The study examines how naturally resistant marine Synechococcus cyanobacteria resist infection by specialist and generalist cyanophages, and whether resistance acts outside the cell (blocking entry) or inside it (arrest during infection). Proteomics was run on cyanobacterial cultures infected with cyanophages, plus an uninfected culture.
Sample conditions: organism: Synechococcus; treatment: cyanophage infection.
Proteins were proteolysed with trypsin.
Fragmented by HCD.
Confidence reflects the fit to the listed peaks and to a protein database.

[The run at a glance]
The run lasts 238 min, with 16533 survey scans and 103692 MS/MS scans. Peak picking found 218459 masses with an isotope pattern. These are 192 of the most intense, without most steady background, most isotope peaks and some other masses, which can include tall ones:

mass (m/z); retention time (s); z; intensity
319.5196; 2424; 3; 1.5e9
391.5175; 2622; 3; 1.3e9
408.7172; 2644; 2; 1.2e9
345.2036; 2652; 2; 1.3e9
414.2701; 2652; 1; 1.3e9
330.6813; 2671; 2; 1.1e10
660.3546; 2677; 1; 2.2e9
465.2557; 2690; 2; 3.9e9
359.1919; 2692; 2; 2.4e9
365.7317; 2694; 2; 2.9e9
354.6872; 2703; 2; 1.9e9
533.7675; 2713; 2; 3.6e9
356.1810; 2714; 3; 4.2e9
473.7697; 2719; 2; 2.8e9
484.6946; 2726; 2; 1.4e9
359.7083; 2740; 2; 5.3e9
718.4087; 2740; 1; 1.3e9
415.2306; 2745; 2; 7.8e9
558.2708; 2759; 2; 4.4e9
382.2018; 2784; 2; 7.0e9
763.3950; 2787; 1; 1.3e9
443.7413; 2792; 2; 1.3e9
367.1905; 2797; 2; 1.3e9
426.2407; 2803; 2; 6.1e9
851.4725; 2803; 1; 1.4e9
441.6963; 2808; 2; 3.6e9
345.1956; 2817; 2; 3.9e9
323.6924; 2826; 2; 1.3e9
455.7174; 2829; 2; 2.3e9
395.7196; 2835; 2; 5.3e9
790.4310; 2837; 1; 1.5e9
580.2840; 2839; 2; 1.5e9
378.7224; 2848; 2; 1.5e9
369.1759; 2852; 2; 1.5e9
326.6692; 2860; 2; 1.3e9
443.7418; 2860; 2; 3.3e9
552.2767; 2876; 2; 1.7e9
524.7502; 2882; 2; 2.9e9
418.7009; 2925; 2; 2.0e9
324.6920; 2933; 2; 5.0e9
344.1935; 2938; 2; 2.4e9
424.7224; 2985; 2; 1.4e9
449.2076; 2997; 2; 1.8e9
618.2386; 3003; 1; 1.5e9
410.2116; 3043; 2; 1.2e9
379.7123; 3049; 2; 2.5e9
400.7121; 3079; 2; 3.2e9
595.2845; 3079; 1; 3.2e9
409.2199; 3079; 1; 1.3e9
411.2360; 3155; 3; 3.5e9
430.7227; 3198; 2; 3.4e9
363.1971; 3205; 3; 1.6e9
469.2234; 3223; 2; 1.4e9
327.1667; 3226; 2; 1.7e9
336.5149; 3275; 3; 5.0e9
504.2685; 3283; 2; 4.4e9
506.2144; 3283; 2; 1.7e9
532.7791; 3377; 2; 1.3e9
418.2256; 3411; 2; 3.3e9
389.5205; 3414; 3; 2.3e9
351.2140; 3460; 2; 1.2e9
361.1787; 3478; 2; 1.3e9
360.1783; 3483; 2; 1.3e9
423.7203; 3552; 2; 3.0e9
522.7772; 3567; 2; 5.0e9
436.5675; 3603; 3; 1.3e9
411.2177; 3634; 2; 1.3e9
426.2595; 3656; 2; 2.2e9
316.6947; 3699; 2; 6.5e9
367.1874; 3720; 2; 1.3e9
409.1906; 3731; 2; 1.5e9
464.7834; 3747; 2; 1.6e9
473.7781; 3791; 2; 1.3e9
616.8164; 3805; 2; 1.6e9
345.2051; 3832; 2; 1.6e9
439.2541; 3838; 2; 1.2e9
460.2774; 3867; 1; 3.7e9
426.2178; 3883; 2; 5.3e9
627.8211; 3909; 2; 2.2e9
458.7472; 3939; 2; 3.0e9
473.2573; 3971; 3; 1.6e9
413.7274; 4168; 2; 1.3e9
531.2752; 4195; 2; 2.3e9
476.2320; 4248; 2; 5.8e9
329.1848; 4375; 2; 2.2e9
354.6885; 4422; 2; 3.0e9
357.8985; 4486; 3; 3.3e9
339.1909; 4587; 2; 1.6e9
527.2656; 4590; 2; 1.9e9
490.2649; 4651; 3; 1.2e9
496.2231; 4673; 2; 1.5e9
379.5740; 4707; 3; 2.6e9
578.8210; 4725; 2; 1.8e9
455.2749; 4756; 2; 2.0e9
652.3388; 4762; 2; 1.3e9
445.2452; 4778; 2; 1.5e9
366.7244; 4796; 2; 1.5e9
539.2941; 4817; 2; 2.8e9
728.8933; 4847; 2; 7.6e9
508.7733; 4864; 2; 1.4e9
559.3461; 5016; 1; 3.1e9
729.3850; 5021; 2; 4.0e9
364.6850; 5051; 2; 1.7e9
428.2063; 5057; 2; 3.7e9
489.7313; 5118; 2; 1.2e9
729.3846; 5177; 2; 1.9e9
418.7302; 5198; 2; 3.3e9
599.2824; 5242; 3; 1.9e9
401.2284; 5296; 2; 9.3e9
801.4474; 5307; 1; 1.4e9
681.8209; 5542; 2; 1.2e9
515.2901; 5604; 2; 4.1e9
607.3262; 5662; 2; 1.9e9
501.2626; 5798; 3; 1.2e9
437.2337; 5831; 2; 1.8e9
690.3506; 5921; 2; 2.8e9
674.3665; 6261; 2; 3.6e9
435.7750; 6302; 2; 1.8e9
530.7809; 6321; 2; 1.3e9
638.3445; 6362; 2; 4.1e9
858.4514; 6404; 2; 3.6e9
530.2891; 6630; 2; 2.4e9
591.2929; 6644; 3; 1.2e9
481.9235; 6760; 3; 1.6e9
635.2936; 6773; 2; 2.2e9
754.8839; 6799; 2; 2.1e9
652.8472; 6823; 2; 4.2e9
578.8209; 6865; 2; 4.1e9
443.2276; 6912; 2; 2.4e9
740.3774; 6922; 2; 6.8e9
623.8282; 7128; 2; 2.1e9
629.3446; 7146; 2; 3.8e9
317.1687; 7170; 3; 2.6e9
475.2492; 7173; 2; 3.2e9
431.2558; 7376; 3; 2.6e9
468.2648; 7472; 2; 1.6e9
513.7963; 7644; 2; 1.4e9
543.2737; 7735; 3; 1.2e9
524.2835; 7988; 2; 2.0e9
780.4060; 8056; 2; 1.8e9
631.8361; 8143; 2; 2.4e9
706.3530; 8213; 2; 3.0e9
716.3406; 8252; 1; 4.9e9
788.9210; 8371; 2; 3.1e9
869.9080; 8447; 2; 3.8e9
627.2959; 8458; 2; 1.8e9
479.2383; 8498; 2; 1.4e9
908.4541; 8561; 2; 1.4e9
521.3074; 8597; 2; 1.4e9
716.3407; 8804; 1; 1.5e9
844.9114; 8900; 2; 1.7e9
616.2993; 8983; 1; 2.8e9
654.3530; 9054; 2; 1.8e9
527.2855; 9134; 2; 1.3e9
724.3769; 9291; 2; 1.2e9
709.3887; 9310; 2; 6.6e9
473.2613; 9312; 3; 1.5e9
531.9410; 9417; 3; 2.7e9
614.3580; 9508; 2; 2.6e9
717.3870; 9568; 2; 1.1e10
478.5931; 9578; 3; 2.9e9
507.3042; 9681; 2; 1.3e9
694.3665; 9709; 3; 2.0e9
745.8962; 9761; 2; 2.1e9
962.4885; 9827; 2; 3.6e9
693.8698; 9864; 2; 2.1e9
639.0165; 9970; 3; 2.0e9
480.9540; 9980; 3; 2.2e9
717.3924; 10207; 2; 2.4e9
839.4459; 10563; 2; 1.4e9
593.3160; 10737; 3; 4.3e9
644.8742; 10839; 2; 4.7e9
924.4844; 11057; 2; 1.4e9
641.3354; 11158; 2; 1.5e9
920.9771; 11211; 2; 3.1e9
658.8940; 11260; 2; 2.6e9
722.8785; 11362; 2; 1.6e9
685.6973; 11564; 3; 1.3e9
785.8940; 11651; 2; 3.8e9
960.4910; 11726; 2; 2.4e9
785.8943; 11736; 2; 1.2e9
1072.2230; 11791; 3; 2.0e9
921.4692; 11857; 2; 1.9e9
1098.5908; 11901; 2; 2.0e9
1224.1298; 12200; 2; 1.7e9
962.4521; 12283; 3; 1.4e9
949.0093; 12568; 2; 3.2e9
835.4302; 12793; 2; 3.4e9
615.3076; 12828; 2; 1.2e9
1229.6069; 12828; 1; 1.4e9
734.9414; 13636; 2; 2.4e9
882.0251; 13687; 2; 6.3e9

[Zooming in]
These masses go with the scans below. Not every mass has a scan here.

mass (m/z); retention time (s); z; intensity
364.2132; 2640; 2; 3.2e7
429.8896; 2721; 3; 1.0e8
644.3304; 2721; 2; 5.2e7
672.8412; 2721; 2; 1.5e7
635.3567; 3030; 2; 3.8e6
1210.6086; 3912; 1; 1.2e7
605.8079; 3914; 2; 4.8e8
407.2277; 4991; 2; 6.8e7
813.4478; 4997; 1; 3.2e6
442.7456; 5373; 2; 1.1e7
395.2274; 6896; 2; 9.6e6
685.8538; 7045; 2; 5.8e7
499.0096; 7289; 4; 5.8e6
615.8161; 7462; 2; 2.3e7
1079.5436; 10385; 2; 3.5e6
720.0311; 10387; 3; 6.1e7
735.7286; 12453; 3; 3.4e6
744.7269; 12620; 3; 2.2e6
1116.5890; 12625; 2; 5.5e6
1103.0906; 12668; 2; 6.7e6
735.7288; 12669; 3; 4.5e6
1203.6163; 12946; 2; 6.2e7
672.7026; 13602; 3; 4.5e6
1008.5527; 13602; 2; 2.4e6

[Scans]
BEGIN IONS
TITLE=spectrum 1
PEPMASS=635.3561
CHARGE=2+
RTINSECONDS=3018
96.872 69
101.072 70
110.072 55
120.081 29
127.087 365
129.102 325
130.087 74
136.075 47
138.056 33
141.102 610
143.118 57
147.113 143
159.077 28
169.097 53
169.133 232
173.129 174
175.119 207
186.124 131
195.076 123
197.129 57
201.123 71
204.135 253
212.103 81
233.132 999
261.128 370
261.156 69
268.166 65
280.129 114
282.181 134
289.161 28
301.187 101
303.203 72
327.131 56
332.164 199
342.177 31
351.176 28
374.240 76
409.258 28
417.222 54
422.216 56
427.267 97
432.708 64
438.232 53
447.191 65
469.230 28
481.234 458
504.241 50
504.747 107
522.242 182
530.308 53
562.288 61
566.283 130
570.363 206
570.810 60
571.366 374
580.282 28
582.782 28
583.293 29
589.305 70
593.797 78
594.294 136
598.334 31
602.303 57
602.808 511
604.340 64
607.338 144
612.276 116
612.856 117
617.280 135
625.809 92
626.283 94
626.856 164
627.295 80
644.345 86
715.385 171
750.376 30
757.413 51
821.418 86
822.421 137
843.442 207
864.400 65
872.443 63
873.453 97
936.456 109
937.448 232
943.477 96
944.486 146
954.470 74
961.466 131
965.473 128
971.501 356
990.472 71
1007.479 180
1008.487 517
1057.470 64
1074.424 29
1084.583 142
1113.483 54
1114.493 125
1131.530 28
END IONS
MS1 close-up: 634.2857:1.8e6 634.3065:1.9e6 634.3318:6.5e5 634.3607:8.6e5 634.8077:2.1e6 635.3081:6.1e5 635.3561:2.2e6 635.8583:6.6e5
Peak annotations: 101.072: immonium Q; 175.119: y1; 282.181: b2-17; 289.161: y2; 409.258: b3-18; 417.222: y3; 427.267: b3; 530.308: y4; 644.345: y5; 715.385: y6; 843.442: y7; 954.470: y8-17; 971.501: y8; 1084.583: y9
Sequences that fit: {"K[+57.0215]LQQANLQNR": "unlikely", "[+57.0215]-KLQQANLQNR": "unlikely"}

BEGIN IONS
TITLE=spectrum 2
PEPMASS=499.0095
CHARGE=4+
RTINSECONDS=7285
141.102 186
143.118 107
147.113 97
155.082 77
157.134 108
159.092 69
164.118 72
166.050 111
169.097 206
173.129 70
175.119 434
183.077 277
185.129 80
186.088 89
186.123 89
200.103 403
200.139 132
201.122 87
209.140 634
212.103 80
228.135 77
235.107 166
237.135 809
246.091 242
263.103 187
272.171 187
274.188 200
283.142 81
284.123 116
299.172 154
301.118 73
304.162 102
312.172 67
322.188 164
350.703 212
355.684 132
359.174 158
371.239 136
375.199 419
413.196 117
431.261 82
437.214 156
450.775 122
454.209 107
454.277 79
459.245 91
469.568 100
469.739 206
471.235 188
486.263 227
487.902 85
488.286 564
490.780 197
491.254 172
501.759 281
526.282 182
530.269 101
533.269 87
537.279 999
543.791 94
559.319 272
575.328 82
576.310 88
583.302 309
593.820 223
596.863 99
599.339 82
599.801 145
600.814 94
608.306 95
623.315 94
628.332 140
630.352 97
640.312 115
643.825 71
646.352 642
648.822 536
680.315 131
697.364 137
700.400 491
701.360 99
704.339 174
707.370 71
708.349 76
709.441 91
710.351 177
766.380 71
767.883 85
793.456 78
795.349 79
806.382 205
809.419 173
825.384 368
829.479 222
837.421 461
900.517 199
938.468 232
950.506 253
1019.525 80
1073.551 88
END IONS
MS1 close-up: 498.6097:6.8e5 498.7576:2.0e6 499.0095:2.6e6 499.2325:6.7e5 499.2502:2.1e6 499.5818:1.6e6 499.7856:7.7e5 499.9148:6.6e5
Peak annotations: 175.119: y1; 209.140: a2; 237.135: b2; 304.162: y2; 375.199: y3; 488.286: y4; 501.759: b10(2+); 537.279: b11(2+); 559.319: y5; 593.820: b12(2+); 608.306: y12-18(2+); 646.352: y6; 708.349: b14-18(2+); 806.382: y7; 809.419: b16(2+); 1073.551: b11
Sequences that fit: {"HVPDRPGTAAALC[+57.0215]SALAER as its M+1 isotope": "confident"}

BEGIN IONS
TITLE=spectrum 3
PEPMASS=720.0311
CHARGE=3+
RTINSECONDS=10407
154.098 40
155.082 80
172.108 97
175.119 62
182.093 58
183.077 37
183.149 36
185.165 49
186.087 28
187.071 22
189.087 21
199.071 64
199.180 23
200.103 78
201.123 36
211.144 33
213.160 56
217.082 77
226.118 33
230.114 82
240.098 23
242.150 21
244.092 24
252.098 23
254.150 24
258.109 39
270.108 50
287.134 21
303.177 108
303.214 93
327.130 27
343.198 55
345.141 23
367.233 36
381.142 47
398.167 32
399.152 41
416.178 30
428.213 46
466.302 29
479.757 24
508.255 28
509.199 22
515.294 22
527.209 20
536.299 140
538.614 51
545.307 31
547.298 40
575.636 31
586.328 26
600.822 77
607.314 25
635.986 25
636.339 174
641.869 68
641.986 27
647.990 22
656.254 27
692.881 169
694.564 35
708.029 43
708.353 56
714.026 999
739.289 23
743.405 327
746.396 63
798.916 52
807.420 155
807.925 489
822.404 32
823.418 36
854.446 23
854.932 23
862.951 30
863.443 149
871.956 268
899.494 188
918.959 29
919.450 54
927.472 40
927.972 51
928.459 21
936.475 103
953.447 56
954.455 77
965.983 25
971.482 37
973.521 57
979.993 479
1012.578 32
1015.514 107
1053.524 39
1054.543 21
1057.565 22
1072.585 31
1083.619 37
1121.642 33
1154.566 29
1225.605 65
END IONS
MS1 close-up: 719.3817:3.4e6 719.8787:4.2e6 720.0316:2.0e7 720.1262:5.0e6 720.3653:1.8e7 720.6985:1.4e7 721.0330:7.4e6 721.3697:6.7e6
Peak annotations: 172.108: a2; 175.119: y1; 182.093: b2-18; 183.077: b2-17; 189.087: int SE-28; 199.071: int SE-18; 200.103: b2; 217.082: int SE; 230.114: int EQ-28; 240.098: int EQ-18; 258.109: int EQ; 270.108: b3-17; 287.134: b3; 303.177: y2; 327.130: int SEQ-18; 345.141: int SEQ; 398.167: b4-18; 399.152: b4-17; 416.178: b4; 479.757: y7(2+); 527.209: b5-17; 536.299: y8(2+); 545.307: y4; 600.822: y9(2+); 636.339: y10(2+); 656.254: b6-17; 692.881: y11(2+); 714.026: precursor-18(3+); 743.405: y12(2+); 798.916: y13-18(2+); 807.925: y13(2+); 854.932: b15-18(2+); 862.951: y14-18(2+); 863.443: y14-17(2+); 871.956: y14(2+); 919.450: b16-18(2+); 927.472: y15-18(2+); 927.972: y15-17(2+); 928.459: b16(2+); 936.475: y15(2+); 971.482: y16-17(2+); 979.993: y16(2+); 1015.514: y17(2+)
Sequences that fit: {"QASEQETLAELRQELEQR": "confident"}

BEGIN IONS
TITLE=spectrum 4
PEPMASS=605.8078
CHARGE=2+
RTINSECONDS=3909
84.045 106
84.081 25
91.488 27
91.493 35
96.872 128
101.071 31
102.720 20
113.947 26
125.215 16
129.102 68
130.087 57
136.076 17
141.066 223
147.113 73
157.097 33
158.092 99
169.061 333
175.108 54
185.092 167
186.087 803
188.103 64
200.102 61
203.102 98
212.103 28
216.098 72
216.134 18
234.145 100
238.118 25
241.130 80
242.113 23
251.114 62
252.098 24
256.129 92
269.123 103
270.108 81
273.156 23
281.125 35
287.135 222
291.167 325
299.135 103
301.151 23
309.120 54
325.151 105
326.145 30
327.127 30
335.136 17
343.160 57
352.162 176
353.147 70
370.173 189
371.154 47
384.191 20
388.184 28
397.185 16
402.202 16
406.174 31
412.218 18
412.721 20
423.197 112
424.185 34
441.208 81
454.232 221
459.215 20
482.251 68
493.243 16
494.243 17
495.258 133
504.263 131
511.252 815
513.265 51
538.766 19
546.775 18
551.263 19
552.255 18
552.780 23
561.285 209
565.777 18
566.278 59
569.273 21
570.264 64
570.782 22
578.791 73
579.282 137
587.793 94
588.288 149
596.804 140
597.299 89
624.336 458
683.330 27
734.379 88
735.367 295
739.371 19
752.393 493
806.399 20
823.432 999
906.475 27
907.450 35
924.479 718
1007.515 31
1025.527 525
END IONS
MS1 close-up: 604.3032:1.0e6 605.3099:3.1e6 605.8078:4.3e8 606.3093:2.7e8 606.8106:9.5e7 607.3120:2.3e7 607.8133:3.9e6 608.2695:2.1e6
Peak annotations: 84.045: immonium Q-17; 84.081: immonium K-17; 101.071: immonium Q; 129.102: y1-18; 130.087: y1-17; 136.076: immonium Y; 147.113: y1; 158.092: a2; 169.061: b2-17; 175.108: int TT-28; 185.092: int TT-18; 186.087: b2; 188.103: int NT-28; 200.102: int AQ; 203.102: int TT; 216.098: int NT; 216.134: y2-18; 234.145: y2; 269.123: b3-18; 270.108: b3-17; 273.156: y3-18; 287.135: b3; 291.167: y3; 301.151: int TAQ; 370.173: b4-18; 371.154: b4-17; 388.184: b4; 402.202: int TTAQ; 412.218: y8(2+); 441.208: b5-18; 454.232: y4; 459.215: b5; 493.243: y5-18; 504.263: y10-18(2+); 511.252: y5; 513.265: y10(2+); 561.285: y11-18(2+); 569.273: b6-18; 596.804: precursor-18(2+); 597.299: precursor-17(2+); 624.336: y6; 683.330: b7-17; 734.379: y7-18; 735.367: y7-17; 739.371: b8-18; 752.393: y7; 806.399: y8-17; 823.432: y8; 906.475: y9-18; 907.450: y9-17; 924.479: y9; 1007.515: y10-18; 1025.527: y10
Sequences that fit: {"ANTTAQIGYGSK": "confident"}

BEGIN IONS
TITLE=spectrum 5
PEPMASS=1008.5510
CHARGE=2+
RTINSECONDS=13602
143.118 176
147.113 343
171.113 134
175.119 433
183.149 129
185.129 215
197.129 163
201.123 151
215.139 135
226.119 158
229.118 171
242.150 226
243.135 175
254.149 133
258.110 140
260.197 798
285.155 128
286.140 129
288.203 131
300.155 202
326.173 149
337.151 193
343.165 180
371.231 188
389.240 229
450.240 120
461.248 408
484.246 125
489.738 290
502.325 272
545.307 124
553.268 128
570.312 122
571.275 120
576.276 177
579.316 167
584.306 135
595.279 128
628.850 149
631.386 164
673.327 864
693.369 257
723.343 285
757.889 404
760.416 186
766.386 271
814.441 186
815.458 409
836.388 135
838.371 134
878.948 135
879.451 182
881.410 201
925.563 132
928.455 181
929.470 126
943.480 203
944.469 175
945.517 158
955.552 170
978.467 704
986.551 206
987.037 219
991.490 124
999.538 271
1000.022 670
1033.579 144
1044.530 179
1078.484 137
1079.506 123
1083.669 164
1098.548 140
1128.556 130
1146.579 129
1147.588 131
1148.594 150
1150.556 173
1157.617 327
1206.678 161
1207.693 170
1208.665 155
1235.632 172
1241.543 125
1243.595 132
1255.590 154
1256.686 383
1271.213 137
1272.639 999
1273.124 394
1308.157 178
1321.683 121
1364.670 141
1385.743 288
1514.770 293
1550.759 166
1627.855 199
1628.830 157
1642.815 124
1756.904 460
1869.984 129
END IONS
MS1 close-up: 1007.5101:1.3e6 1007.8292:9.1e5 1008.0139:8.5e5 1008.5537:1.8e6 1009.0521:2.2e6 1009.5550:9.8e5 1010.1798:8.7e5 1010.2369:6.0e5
Peak annotations: 147.113: y1; 254.149: b3-18; 260.197: y2; 286.140: int GLD; 300.155: int LDA; 371.231: y3-18; 389.240: y3; 502.325: y4; 570.312: b11-18(2+); 579.316: b11(2+); 628.850: b12(2+); 693.369: b13(2+); 757.889: b14(2+); 760.416: y6; 814.441: b8; 815.458: y14(2+); 878.948: b16(2+); 879.451: b16(2+) isotope; 943.480: b9; 999.538: precursor-18(2+); 1044.530: b10; 1157.617: b11; 1256.686: b12; 1385.743: b13; 1514.770: b14; 1627.855: b15; 1756.904: b16; 1869.984: b17
Sequences that fit: {"TGLDASRLETLVEELELK": "confident"}

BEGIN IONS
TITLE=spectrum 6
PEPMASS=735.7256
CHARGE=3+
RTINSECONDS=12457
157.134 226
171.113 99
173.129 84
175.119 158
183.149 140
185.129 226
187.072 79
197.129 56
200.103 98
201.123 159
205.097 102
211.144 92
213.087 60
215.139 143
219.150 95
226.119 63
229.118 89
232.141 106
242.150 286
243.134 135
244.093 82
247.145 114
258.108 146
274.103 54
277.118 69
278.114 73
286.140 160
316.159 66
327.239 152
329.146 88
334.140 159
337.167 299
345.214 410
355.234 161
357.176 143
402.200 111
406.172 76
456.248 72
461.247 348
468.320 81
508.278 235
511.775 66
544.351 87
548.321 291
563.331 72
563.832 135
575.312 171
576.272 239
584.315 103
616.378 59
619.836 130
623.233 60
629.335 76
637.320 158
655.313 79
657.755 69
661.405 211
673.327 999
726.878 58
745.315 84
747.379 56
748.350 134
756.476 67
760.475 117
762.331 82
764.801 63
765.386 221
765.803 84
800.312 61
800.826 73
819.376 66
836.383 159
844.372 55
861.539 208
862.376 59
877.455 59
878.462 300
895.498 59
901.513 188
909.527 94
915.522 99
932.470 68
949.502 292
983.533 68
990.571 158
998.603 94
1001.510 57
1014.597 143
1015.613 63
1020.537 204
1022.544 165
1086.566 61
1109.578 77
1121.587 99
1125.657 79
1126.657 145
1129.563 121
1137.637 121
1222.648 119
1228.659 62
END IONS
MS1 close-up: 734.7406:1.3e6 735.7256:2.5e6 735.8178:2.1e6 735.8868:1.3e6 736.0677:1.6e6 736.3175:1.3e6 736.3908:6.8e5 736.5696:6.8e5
Peak annotations: 157.134: a2; 185.129: b2; 242.150: b3; 327.239: a4; 345.214: y3; 355.234: b4; 468.320: b5; 508.278: y4; 637.320: y5; 748.350: y6-17; 765.386: y6; 878.462: y7; 932.470: y8-17; 949.502: y8; 983.533: b10; 1020.537: y9; 1121.587: y10
Sequences that fit: {"LAGLLSLDAETTAALQEYPTK": "confident"}

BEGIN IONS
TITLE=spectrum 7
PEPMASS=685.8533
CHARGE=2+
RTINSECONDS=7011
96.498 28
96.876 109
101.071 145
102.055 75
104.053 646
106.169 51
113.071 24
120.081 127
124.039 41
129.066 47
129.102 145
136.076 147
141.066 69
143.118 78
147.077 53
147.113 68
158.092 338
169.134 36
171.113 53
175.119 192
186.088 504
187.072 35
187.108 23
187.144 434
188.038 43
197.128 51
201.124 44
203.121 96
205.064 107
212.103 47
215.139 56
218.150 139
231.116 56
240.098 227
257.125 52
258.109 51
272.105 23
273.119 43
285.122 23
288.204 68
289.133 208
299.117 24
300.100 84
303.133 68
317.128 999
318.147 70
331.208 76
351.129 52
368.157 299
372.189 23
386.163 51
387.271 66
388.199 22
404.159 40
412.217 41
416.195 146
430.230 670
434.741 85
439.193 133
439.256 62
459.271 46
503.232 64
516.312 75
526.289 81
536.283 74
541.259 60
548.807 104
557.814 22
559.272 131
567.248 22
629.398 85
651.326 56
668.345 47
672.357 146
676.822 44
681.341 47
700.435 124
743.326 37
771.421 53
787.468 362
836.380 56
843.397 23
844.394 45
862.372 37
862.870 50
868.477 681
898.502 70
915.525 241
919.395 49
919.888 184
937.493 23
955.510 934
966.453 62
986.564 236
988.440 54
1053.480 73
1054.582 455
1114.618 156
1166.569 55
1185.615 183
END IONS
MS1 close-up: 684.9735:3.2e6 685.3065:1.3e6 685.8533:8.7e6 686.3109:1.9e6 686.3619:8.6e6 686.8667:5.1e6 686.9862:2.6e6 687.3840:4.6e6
Peak annotations: 102.055: immonium E; 104.053: immonium M; 129.102: y1-18; 147.113: y1; 158.092: a2; 169.134: int PV-28; 186.088: b2; 187.072: int DA; 187.108: int VS; 197.128: int PV; 201.124: y2-17; 203.121: int MV-28; 218.150: y2; 231.116: int MV; 289.133: a3; 299.117: b3-18; 300.100: b3-17; 317.128: b3; 318.147: int MVS; 388.199: a4; 412.217: y4-18; 416.195: b4; 430.230: y4; 434.741: y8(2+); 439.256: int PVLE; 503.232: b5; 541.259: y5-18; 559.272: y5; 672.357: y6; 681.341: b7-18; 771.421: y7; 868.477: y8; 937.493: y9-18; 955.510: y9; 1054.582: y10; 1185.615: y11
Sequences that fit: {"NAMVSPVLEPDAK": "confident"}
Another precursor seems to contribute: EQQAQSALEVIR (2+, m/z 686.37): 175.119: y1; 258.109: b2; 288.204: y2; 387.271: y3; 516.312: y4; 629.398: y5; 700.435: y6; 787.468: y7; 915.525: y8; 986.564: y9; 1114.618: y10

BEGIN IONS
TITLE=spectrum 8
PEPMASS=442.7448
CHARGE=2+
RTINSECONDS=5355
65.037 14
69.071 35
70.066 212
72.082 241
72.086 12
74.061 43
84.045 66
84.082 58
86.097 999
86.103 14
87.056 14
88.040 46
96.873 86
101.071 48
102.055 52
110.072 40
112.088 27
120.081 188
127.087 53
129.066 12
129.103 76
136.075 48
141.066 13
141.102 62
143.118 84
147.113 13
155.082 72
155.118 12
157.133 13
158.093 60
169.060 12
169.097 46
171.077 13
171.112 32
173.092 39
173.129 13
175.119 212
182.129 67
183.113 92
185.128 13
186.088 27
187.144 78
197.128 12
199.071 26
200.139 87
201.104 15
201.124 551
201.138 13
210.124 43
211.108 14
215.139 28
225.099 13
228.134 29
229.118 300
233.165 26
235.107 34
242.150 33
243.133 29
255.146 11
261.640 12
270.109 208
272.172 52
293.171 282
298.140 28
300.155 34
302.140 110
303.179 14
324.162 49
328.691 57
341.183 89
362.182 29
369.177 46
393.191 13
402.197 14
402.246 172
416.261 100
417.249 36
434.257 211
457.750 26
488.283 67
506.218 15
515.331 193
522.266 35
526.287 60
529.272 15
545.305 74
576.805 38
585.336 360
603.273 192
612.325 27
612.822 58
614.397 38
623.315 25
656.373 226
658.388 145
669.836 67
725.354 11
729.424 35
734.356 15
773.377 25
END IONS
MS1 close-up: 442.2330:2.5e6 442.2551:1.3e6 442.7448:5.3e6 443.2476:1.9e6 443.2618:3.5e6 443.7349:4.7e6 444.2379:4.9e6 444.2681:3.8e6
Peak annotations: 70.066: immonium P; 84.045: immonium E-18; 86.097: immonium L/I; 88.040: a1; 102.055: immonium E; 112.088: immonium R-17; 141.102: int AP-28; 157.133: int IA-28; 158.093: y1-17; 169.097: int AP; 175.119: y1; 185.128: int IA; 201.124: a2; 211.108: b2-18; 215.139: int IE-28; 229.118: b2; 243.133: int IE; 293.171: y5(2+); 300.155: b3; 328.691: y6(2+); 417.249: y3; 488.283: y4; 585.336: y5; 656.373: y6
Sequences that fit: {"DIAPAIER": "probable"}

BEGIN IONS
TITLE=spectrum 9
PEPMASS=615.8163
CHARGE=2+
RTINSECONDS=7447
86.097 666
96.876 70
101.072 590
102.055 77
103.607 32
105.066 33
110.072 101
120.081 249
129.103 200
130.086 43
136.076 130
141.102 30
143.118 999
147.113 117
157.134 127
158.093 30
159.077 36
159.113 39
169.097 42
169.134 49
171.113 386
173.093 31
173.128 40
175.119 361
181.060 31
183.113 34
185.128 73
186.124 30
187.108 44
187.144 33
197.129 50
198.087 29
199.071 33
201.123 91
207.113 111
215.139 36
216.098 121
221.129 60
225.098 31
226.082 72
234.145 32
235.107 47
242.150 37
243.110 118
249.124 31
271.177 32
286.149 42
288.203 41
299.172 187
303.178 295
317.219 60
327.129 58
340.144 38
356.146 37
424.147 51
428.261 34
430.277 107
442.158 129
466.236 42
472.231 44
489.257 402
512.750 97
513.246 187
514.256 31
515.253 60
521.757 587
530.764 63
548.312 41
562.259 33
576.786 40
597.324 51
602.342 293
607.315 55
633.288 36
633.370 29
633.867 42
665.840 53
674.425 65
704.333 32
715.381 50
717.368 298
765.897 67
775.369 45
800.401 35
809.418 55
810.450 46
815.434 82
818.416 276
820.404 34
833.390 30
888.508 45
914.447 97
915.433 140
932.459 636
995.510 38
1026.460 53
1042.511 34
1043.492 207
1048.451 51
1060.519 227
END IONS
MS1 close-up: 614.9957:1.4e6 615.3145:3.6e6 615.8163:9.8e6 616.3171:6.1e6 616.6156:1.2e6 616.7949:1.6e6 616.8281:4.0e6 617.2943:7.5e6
Peak annotations: 86.097: immonium L/I; 101.072: immonium Q; 143.118: a2; 158.093: y1-17; 171.113: b2; 175.119: y1; 198.087: int NT-18; 216.098: int NT; 242.150: int IQ; 243.110: int QN; 271.177: a3; 286.149: y2-17; 299.172: b3; 303.178: y2; 472.231: y3-17; 489.257: y3; 521.757: y8-18(2+); 530.764: y8(2+); 602.342: y4; 717.368: y5; 800.401: y6-18; 818.416: y6; 914.447: y7-18; 915.433: y7-17; 932.459: y7; 1042.511: y8-18; 1043.492: y8-17; 1060.519: y8
Sequences that fit: {"GIQNTDLWQR": "confident"}

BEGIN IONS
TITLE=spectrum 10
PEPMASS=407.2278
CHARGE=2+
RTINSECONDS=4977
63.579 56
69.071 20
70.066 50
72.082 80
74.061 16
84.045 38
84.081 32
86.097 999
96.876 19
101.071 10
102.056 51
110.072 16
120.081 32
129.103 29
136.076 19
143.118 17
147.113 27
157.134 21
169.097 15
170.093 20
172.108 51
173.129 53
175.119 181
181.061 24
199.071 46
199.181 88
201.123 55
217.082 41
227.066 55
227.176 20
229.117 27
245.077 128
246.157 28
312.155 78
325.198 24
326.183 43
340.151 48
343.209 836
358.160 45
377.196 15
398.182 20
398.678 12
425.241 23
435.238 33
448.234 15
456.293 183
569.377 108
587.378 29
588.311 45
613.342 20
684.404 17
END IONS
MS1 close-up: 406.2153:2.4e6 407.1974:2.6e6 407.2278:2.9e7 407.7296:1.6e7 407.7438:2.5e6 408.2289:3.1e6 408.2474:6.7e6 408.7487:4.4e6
Peak annotations: 70.066: immonium P; 84.045: immonium E-18; 86.097: immonium L/I; 102.056: a1; 169.097: int PA; 175.119: y1; 199.181: int II-28; 201.123: int DI-28; 217.082: a2; 227.066: b2-18; 227.176: int II; 229.117: int DI; 245.077: b2; 246.157: y2; 325.198: y3-18; 326.183: y3-17; 340.151: b3-18; 343.209: y3; 358.160: b3; 456.293: y4; 569.377: y5; 684.404: y6
Sequences that fit: {"EDIIPAR": "confident"}

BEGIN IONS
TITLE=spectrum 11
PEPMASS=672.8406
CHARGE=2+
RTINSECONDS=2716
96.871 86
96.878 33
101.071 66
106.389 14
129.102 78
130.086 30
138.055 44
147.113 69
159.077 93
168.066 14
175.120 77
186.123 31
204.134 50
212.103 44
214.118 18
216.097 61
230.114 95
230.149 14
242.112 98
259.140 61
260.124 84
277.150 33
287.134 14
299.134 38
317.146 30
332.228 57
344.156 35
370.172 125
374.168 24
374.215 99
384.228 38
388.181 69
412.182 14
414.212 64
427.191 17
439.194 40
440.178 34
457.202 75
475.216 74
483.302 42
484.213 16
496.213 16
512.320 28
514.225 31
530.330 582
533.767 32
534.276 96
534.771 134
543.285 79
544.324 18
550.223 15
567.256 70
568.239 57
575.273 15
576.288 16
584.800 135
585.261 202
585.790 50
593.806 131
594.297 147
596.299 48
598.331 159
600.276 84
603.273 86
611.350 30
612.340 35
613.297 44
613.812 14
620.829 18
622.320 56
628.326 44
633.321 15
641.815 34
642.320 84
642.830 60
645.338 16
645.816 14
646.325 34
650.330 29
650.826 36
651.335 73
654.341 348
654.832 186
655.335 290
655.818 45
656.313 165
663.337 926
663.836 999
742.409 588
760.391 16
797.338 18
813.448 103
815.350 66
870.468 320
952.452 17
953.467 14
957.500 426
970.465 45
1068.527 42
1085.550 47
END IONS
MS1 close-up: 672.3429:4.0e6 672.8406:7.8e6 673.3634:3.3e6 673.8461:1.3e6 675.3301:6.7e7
Peak annotations: 101.071: immonium Q; 129.102: y1-18; 130.086: y1-17; 147.113: y1; 159.077: b2; 212.103: int TQ-18; 216.097: int QS; 230.114: int TQ; 242.112: b3-18; 260.124: b3; 287.134: int GTQ; 299.134: int TQS-18; 317.146: int TQS; 332.228: y2; 344.156: int QSGA; 370.172: b4-18; 374.168: int GTQS; 388.181: b4; 457.202: b5-18; 475.216: b5; 512.320: y4-18; 514.225: b6-18; 530.330: y4; 534.276: y10-18(2+); 534.771: y10-17(2+); 543.285: y10(2+); 584.800: y11-18(2+); 585.261: b7-18; 593.806: y11(2+); 596.299: int PDPTK[+57.0215]; 603.273: b7; 622.320: y12(2+); 628.326: y5-17; 663.836: precursor-18(2+); 742.409: y6; 797.338: b9-18; 813.448: y7; 815.350: b9; 870.468: y8; 957.500: y9; 1068.527: y10-17; 1085.550: y10
Sequences that fit: {"TGTQSGAPDPTK[+57.0215]K": "likely"}

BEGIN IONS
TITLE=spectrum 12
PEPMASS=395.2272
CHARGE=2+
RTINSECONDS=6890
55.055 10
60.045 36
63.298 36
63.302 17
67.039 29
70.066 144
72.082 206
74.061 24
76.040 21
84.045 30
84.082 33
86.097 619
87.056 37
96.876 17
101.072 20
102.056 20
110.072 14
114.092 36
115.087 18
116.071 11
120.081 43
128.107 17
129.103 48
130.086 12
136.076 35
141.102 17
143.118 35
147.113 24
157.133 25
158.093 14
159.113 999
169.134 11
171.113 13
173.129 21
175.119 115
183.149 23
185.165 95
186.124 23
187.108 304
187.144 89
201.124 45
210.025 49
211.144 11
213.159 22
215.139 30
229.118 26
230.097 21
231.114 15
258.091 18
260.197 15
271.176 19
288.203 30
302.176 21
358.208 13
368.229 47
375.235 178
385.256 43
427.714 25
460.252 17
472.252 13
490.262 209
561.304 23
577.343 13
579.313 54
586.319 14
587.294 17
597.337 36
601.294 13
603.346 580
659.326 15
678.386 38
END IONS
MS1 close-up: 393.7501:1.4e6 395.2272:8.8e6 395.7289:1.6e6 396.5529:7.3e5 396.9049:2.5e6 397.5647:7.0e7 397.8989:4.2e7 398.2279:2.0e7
Peak annotations: 60.045: a1; 72.082: immonium V; 86.097: immonium L/I; 158.093: y1-17; 159.113: a2; 173.129: int SL-28; 175.119: y1; 185.165: int VL-28; 187.108: b2; 201.124: int SL; 213.159: int VL; 229.118: int LD; 271.176: y2-17; 288.203: y2; 302.176: y5(2+); 358.208: y3-17; 375.235: y3; 472.252: y4-18; 490.262: y4; 586.319: y5-17; 603.346: y5
Sequences that fit: {"SVLDSLR": "confident"}

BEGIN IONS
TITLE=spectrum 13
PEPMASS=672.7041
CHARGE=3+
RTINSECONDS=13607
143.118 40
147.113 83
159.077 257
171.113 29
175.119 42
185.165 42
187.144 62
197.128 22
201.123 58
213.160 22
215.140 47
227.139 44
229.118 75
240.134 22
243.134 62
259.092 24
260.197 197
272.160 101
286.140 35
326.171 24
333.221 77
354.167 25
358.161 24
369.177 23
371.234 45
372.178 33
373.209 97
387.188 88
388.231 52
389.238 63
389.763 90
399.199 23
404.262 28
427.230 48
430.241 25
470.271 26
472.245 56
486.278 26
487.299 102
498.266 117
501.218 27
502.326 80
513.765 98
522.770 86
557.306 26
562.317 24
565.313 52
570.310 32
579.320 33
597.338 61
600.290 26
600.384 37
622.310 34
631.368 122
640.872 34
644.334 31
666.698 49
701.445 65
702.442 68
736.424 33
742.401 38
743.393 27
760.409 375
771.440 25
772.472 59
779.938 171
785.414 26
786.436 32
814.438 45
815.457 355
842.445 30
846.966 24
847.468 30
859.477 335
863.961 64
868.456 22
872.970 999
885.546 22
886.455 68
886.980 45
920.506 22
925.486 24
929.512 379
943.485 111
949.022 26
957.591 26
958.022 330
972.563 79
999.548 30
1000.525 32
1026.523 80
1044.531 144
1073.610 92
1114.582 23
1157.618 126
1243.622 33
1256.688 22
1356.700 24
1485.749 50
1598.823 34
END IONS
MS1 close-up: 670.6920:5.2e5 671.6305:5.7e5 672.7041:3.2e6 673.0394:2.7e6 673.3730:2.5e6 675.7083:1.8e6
The same neutral mass as scan 5, at another charge and at about the same time. Shared peaks include scan 5's b11, b12, y1, y2, y3, y4, y6 and y14(2+).
Peak annotations: 143.118: int GL-28; 147.113: y1; 159.077: b2; 171.113: int GL; 185.165: int LV-28; 187.144: int TL-28; 197.128: int TL-18; 201.123: int LD-28; 213.160: int LV; 215.140: int TL; 229.118: int LD; 243.134: int LE; 259.092: int EE; 260.197: y2; 272.160: b3; 286.140: int GLD; 354.167: int EEL-18; 358.161: int VEE; 369.177: b4-18; 372.178: int EEL; 387.188: b4; 389.238: y3; 430.241: y7(2+); 472.245: b9(2+); 501.218: int EELE; 502.326: y4; 513.765: b10-18(2+); 522.770: b10(2+); 570.310: b11-18(2+); 631.368: y5; 666.698: precursor-18(3+); 736.424: y12(2+); 742.401: y6-18; 760.409: y6; 779.938: y13(2+); 814.438: b8; 815.457: y14(2+); 842.445: y7-17; 859.477: y7; 863.961: y15-18(2+); 872.970: y15(2+); 920.506: y16-18(2+); 929.512: y16(2+); 943.485: b9; 949.022: y17-18(2+); 958.022: y17(2+); 972.563: y8; 1026.523: b10-18; 1044.531: b10; 1073.610: y9; 1157.618: b11; 1256.688: b12
Sequences that fit: {"TGLDASRLETLVEELELK": "confident"}

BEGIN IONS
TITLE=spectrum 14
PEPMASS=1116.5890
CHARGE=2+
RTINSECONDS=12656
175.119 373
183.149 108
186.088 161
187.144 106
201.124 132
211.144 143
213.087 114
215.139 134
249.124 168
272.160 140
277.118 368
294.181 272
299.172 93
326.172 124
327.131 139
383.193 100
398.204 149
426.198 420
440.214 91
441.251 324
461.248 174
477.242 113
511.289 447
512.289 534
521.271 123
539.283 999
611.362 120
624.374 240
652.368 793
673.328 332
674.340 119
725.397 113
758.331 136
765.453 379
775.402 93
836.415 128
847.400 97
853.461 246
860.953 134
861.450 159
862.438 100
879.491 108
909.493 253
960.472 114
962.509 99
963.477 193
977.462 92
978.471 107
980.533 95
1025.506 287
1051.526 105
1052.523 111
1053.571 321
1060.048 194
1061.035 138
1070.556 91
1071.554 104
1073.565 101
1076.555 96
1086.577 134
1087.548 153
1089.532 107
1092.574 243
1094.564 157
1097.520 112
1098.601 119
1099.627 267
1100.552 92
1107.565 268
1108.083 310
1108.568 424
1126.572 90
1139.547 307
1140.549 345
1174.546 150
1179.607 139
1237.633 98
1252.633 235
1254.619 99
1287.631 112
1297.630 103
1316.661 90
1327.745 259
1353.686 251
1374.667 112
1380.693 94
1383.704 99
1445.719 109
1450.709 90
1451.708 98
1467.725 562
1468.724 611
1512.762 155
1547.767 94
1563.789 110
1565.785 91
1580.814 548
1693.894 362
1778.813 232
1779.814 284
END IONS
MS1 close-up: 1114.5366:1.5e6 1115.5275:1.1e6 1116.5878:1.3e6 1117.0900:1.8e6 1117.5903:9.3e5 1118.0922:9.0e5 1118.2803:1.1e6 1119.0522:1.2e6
Peak annotations: 183.149: a2; 187.144: int TL-28; 211.144: b2; 213.087: int PD; 215.139: int TL; 294.181: y2; 326.172: b3; 327.131: int PDGG; 383.193: b4; 426.198: int PDGGV; 440.214: b5; 441.251: y3; 511.289: a6; 512.289: y4; 521.271: b6-18; 539.283: b6; 611.362: y5; 624.374: a7; 652.368: b7; 725.397: y6; 765.453: b8; 853.461: y7; 879.491: b9; 980.533: b10; 1025.506: y9; 1051.526: y20-17(2+); 1060.048: y20(2+); 1108.083: precursor-17(2+); 1139.547: y10; 1140.549: y10 isotope; 1252.633: y11; 1353.686: y12; 1450.709: y13-17; 1451.708: y13-17 isotope; 1467.725: y13; 1468.724: y13 isotope; 1563.789: y14-17; 1580.814: y14; 1693.894: y15
Sequences that fit: {"LPDGGVIINTLNGDQNVAFFK": "confident"}

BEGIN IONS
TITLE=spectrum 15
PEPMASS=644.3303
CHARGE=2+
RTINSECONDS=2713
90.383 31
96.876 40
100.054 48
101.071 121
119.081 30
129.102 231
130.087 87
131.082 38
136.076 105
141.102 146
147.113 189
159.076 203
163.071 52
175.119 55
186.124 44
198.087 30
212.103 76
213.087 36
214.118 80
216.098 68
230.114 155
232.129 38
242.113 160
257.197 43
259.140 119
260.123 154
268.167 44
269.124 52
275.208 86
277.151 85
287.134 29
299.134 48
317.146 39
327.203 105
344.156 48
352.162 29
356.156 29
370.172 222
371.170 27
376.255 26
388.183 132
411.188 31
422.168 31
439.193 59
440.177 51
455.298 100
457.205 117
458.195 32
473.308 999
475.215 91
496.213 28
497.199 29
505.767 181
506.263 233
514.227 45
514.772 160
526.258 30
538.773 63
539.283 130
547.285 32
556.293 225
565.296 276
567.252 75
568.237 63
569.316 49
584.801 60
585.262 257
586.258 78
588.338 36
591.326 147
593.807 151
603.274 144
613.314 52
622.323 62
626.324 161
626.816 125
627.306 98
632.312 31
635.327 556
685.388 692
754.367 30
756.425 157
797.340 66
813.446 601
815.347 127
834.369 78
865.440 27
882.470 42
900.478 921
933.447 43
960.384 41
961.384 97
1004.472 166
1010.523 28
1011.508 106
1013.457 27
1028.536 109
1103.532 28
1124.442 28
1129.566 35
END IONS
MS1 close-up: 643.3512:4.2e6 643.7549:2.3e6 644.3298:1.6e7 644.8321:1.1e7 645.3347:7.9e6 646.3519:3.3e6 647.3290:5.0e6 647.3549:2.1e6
Peak annotations: 101.071: immonium Q; 129.102: y1-18; 130.087: y1-17; 131.082: a2; 147.113: y1; 159.076: b2; 198.087: int QS-18; 212.103: int TQ-18; 213.087: int PD; 216.098: int QS; 230.114: int TQ; 232.129: a3; 242.113: b3-18; 257.197: y2-18; 260.123: b3; 269.124: int GTQ-18; 275.208: y2; 287.134: int GTQ; 299.134: int TQS-18; 317.146: int TQS; 327.203: int PTK; 344.156: int QSGA; 370.172: b4-18; 376.255: y3; 388.183: b4; 411.188: int PDPT; 455.298: y4-18; 457.205: b5-18; 473.308: y4; 475.215: b5; 505.767: y10-18(2+); 506.263: y10-17(2+); 514.227: b6-18; 514.772: y10(2+); 539.283: int PDPTK; 556.293: y11-18(2+); 565.296: y11(2+); 584.801: y12-18(2+); 585.262: b7-18; 588.338: y5; 593.807: y12(2+); 603.274: b7; 635.327: precursor-18(2+); 685.388: y6; 756.425: y7; 797.340: b9-18; 813.446: y8; 815.347: b9; 882.470: y9-18; 900.478: y9; 1010.523: y10-18; 1011.508: y10-17; 1013.457: b11; 1028.536: y10
Sequences that fit: {"TGTQSGAPDPTKK": "confident"}

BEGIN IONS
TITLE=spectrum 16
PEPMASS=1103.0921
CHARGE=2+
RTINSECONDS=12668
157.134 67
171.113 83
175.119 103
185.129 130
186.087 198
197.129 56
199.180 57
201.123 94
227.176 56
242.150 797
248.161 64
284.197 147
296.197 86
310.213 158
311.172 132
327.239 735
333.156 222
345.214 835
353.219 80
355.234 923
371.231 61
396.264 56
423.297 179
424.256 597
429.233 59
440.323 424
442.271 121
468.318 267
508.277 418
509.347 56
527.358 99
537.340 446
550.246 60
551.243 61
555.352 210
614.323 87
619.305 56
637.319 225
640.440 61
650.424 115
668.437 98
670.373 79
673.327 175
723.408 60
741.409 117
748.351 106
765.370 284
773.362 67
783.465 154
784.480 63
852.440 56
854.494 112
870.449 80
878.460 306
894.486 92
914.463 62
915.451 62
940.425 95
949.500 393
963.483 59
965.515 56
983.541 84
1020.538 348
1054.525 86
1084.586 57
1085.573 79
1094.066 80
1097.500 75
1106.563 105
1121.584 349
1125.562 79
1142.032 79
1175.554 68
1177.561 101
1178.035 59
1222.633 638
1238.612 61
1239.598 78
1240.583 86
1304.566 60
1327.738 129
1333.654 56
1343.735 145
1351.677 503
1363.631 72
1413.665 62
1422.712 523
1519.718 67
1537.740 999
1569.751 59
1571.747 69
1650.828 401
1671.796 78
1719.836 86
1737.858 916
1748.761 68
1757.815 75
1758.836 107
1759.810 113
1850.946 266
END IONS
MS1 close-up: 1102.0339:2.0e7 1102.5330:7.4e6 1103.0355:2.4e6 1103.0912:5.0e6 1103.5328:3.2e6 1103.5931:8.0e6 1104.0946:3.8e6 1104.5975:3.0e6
Same neutral mass as scan 6, at another charge, but 4 min later. Shared peaks include that scan's b10, y3, y4, y5, y7, y8, y9 and y10.
Peak annotations: 157.134: a2; 171.113: int GL; 185.129: b2; 199.180: int LL-28; 201.123: int LS; 227.176: int LL; 242.150: b3; 248.161: y2; 284.197: int GLL; 327.239: a4; 345.214: y3; 355.234: b4; 371.231: int GLLS; 429.233: int LSLD; 440.323: a5; 468.318: b5; 508.277: y4; 527.358: a6; 537.340: b6-18; 555.352: b6; 619.305: y5-18; 637.319: y5; 640.440: a7; 650.424: b7-18; 668.437: b7; 748.351: y6-17; 783.465: b8; 854.494: b9; 878.460: y7; 949.500: y8; 983.541: b10; 1020.538: y9; 1084.586: b11; 1121.584: y10; 1222.633: y11; 1333.654: y12-18; 1351.677: y12; 1422.712: y13; 1519.718: y14-18; 1537.740: y14; 1650.828: y15; 1719.836: y16-18; 1737.858: y16; 1850.946: y17
Sequences that fit: {"LAGLLSLDAETTAALQEYPTK": "confident"}

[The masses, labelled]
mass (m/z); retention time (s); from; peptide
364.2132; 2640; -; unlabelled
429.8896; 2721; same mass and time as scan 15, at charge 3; TGTQSGAPDPTKK
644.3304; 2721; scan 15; TGTQSGAPDPTKK
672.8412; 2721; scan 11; TGTQSGAPDPTK[+57.0215]K (uncertain)
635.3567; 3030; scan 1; K[+57.0215]LQQANLQNR (only a guess)
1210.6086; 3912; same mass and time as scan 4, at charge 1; ANTTAQIGYGSK
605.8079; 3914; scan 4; ANTTAQIGYGSK
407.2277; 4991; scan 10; EDIIPAR
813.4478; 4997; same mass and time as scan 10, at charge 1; EDIIPAR
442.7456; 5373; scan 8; DIAPAIER
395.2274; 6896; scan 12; SVLDSLR
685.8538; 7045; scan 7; NAMVSPVLEPDAK
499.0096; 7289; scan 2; HVPDRPGTAAALC[+57.0215]SALAER as its M+1 isotope
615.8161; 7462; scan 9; GIQNTDLWQR
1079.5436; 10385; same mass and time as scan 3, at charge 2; QASEQETLAELRQELEQR
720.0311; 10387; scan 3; QASEQETLAELRQELEQR
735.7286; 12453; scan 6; LAGLLSLDAETTAALQEYPTK
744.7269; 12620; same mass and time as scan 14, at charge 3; LPDGGVIINTLNGDQNVAFFK
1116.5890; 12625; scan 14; LPDGGVIINTLNGDQNVAFFK
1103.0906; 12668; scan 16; LAGLLSLDAETTAALQEYPTK
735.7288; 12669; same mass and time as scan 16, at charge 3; LAGLLSLDAETTAALQEYPTK
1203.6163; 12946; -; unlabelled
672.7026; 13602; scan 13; TGLDASRLETLVEELELK
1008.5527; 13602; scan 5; TGLDASRLETLVEELELK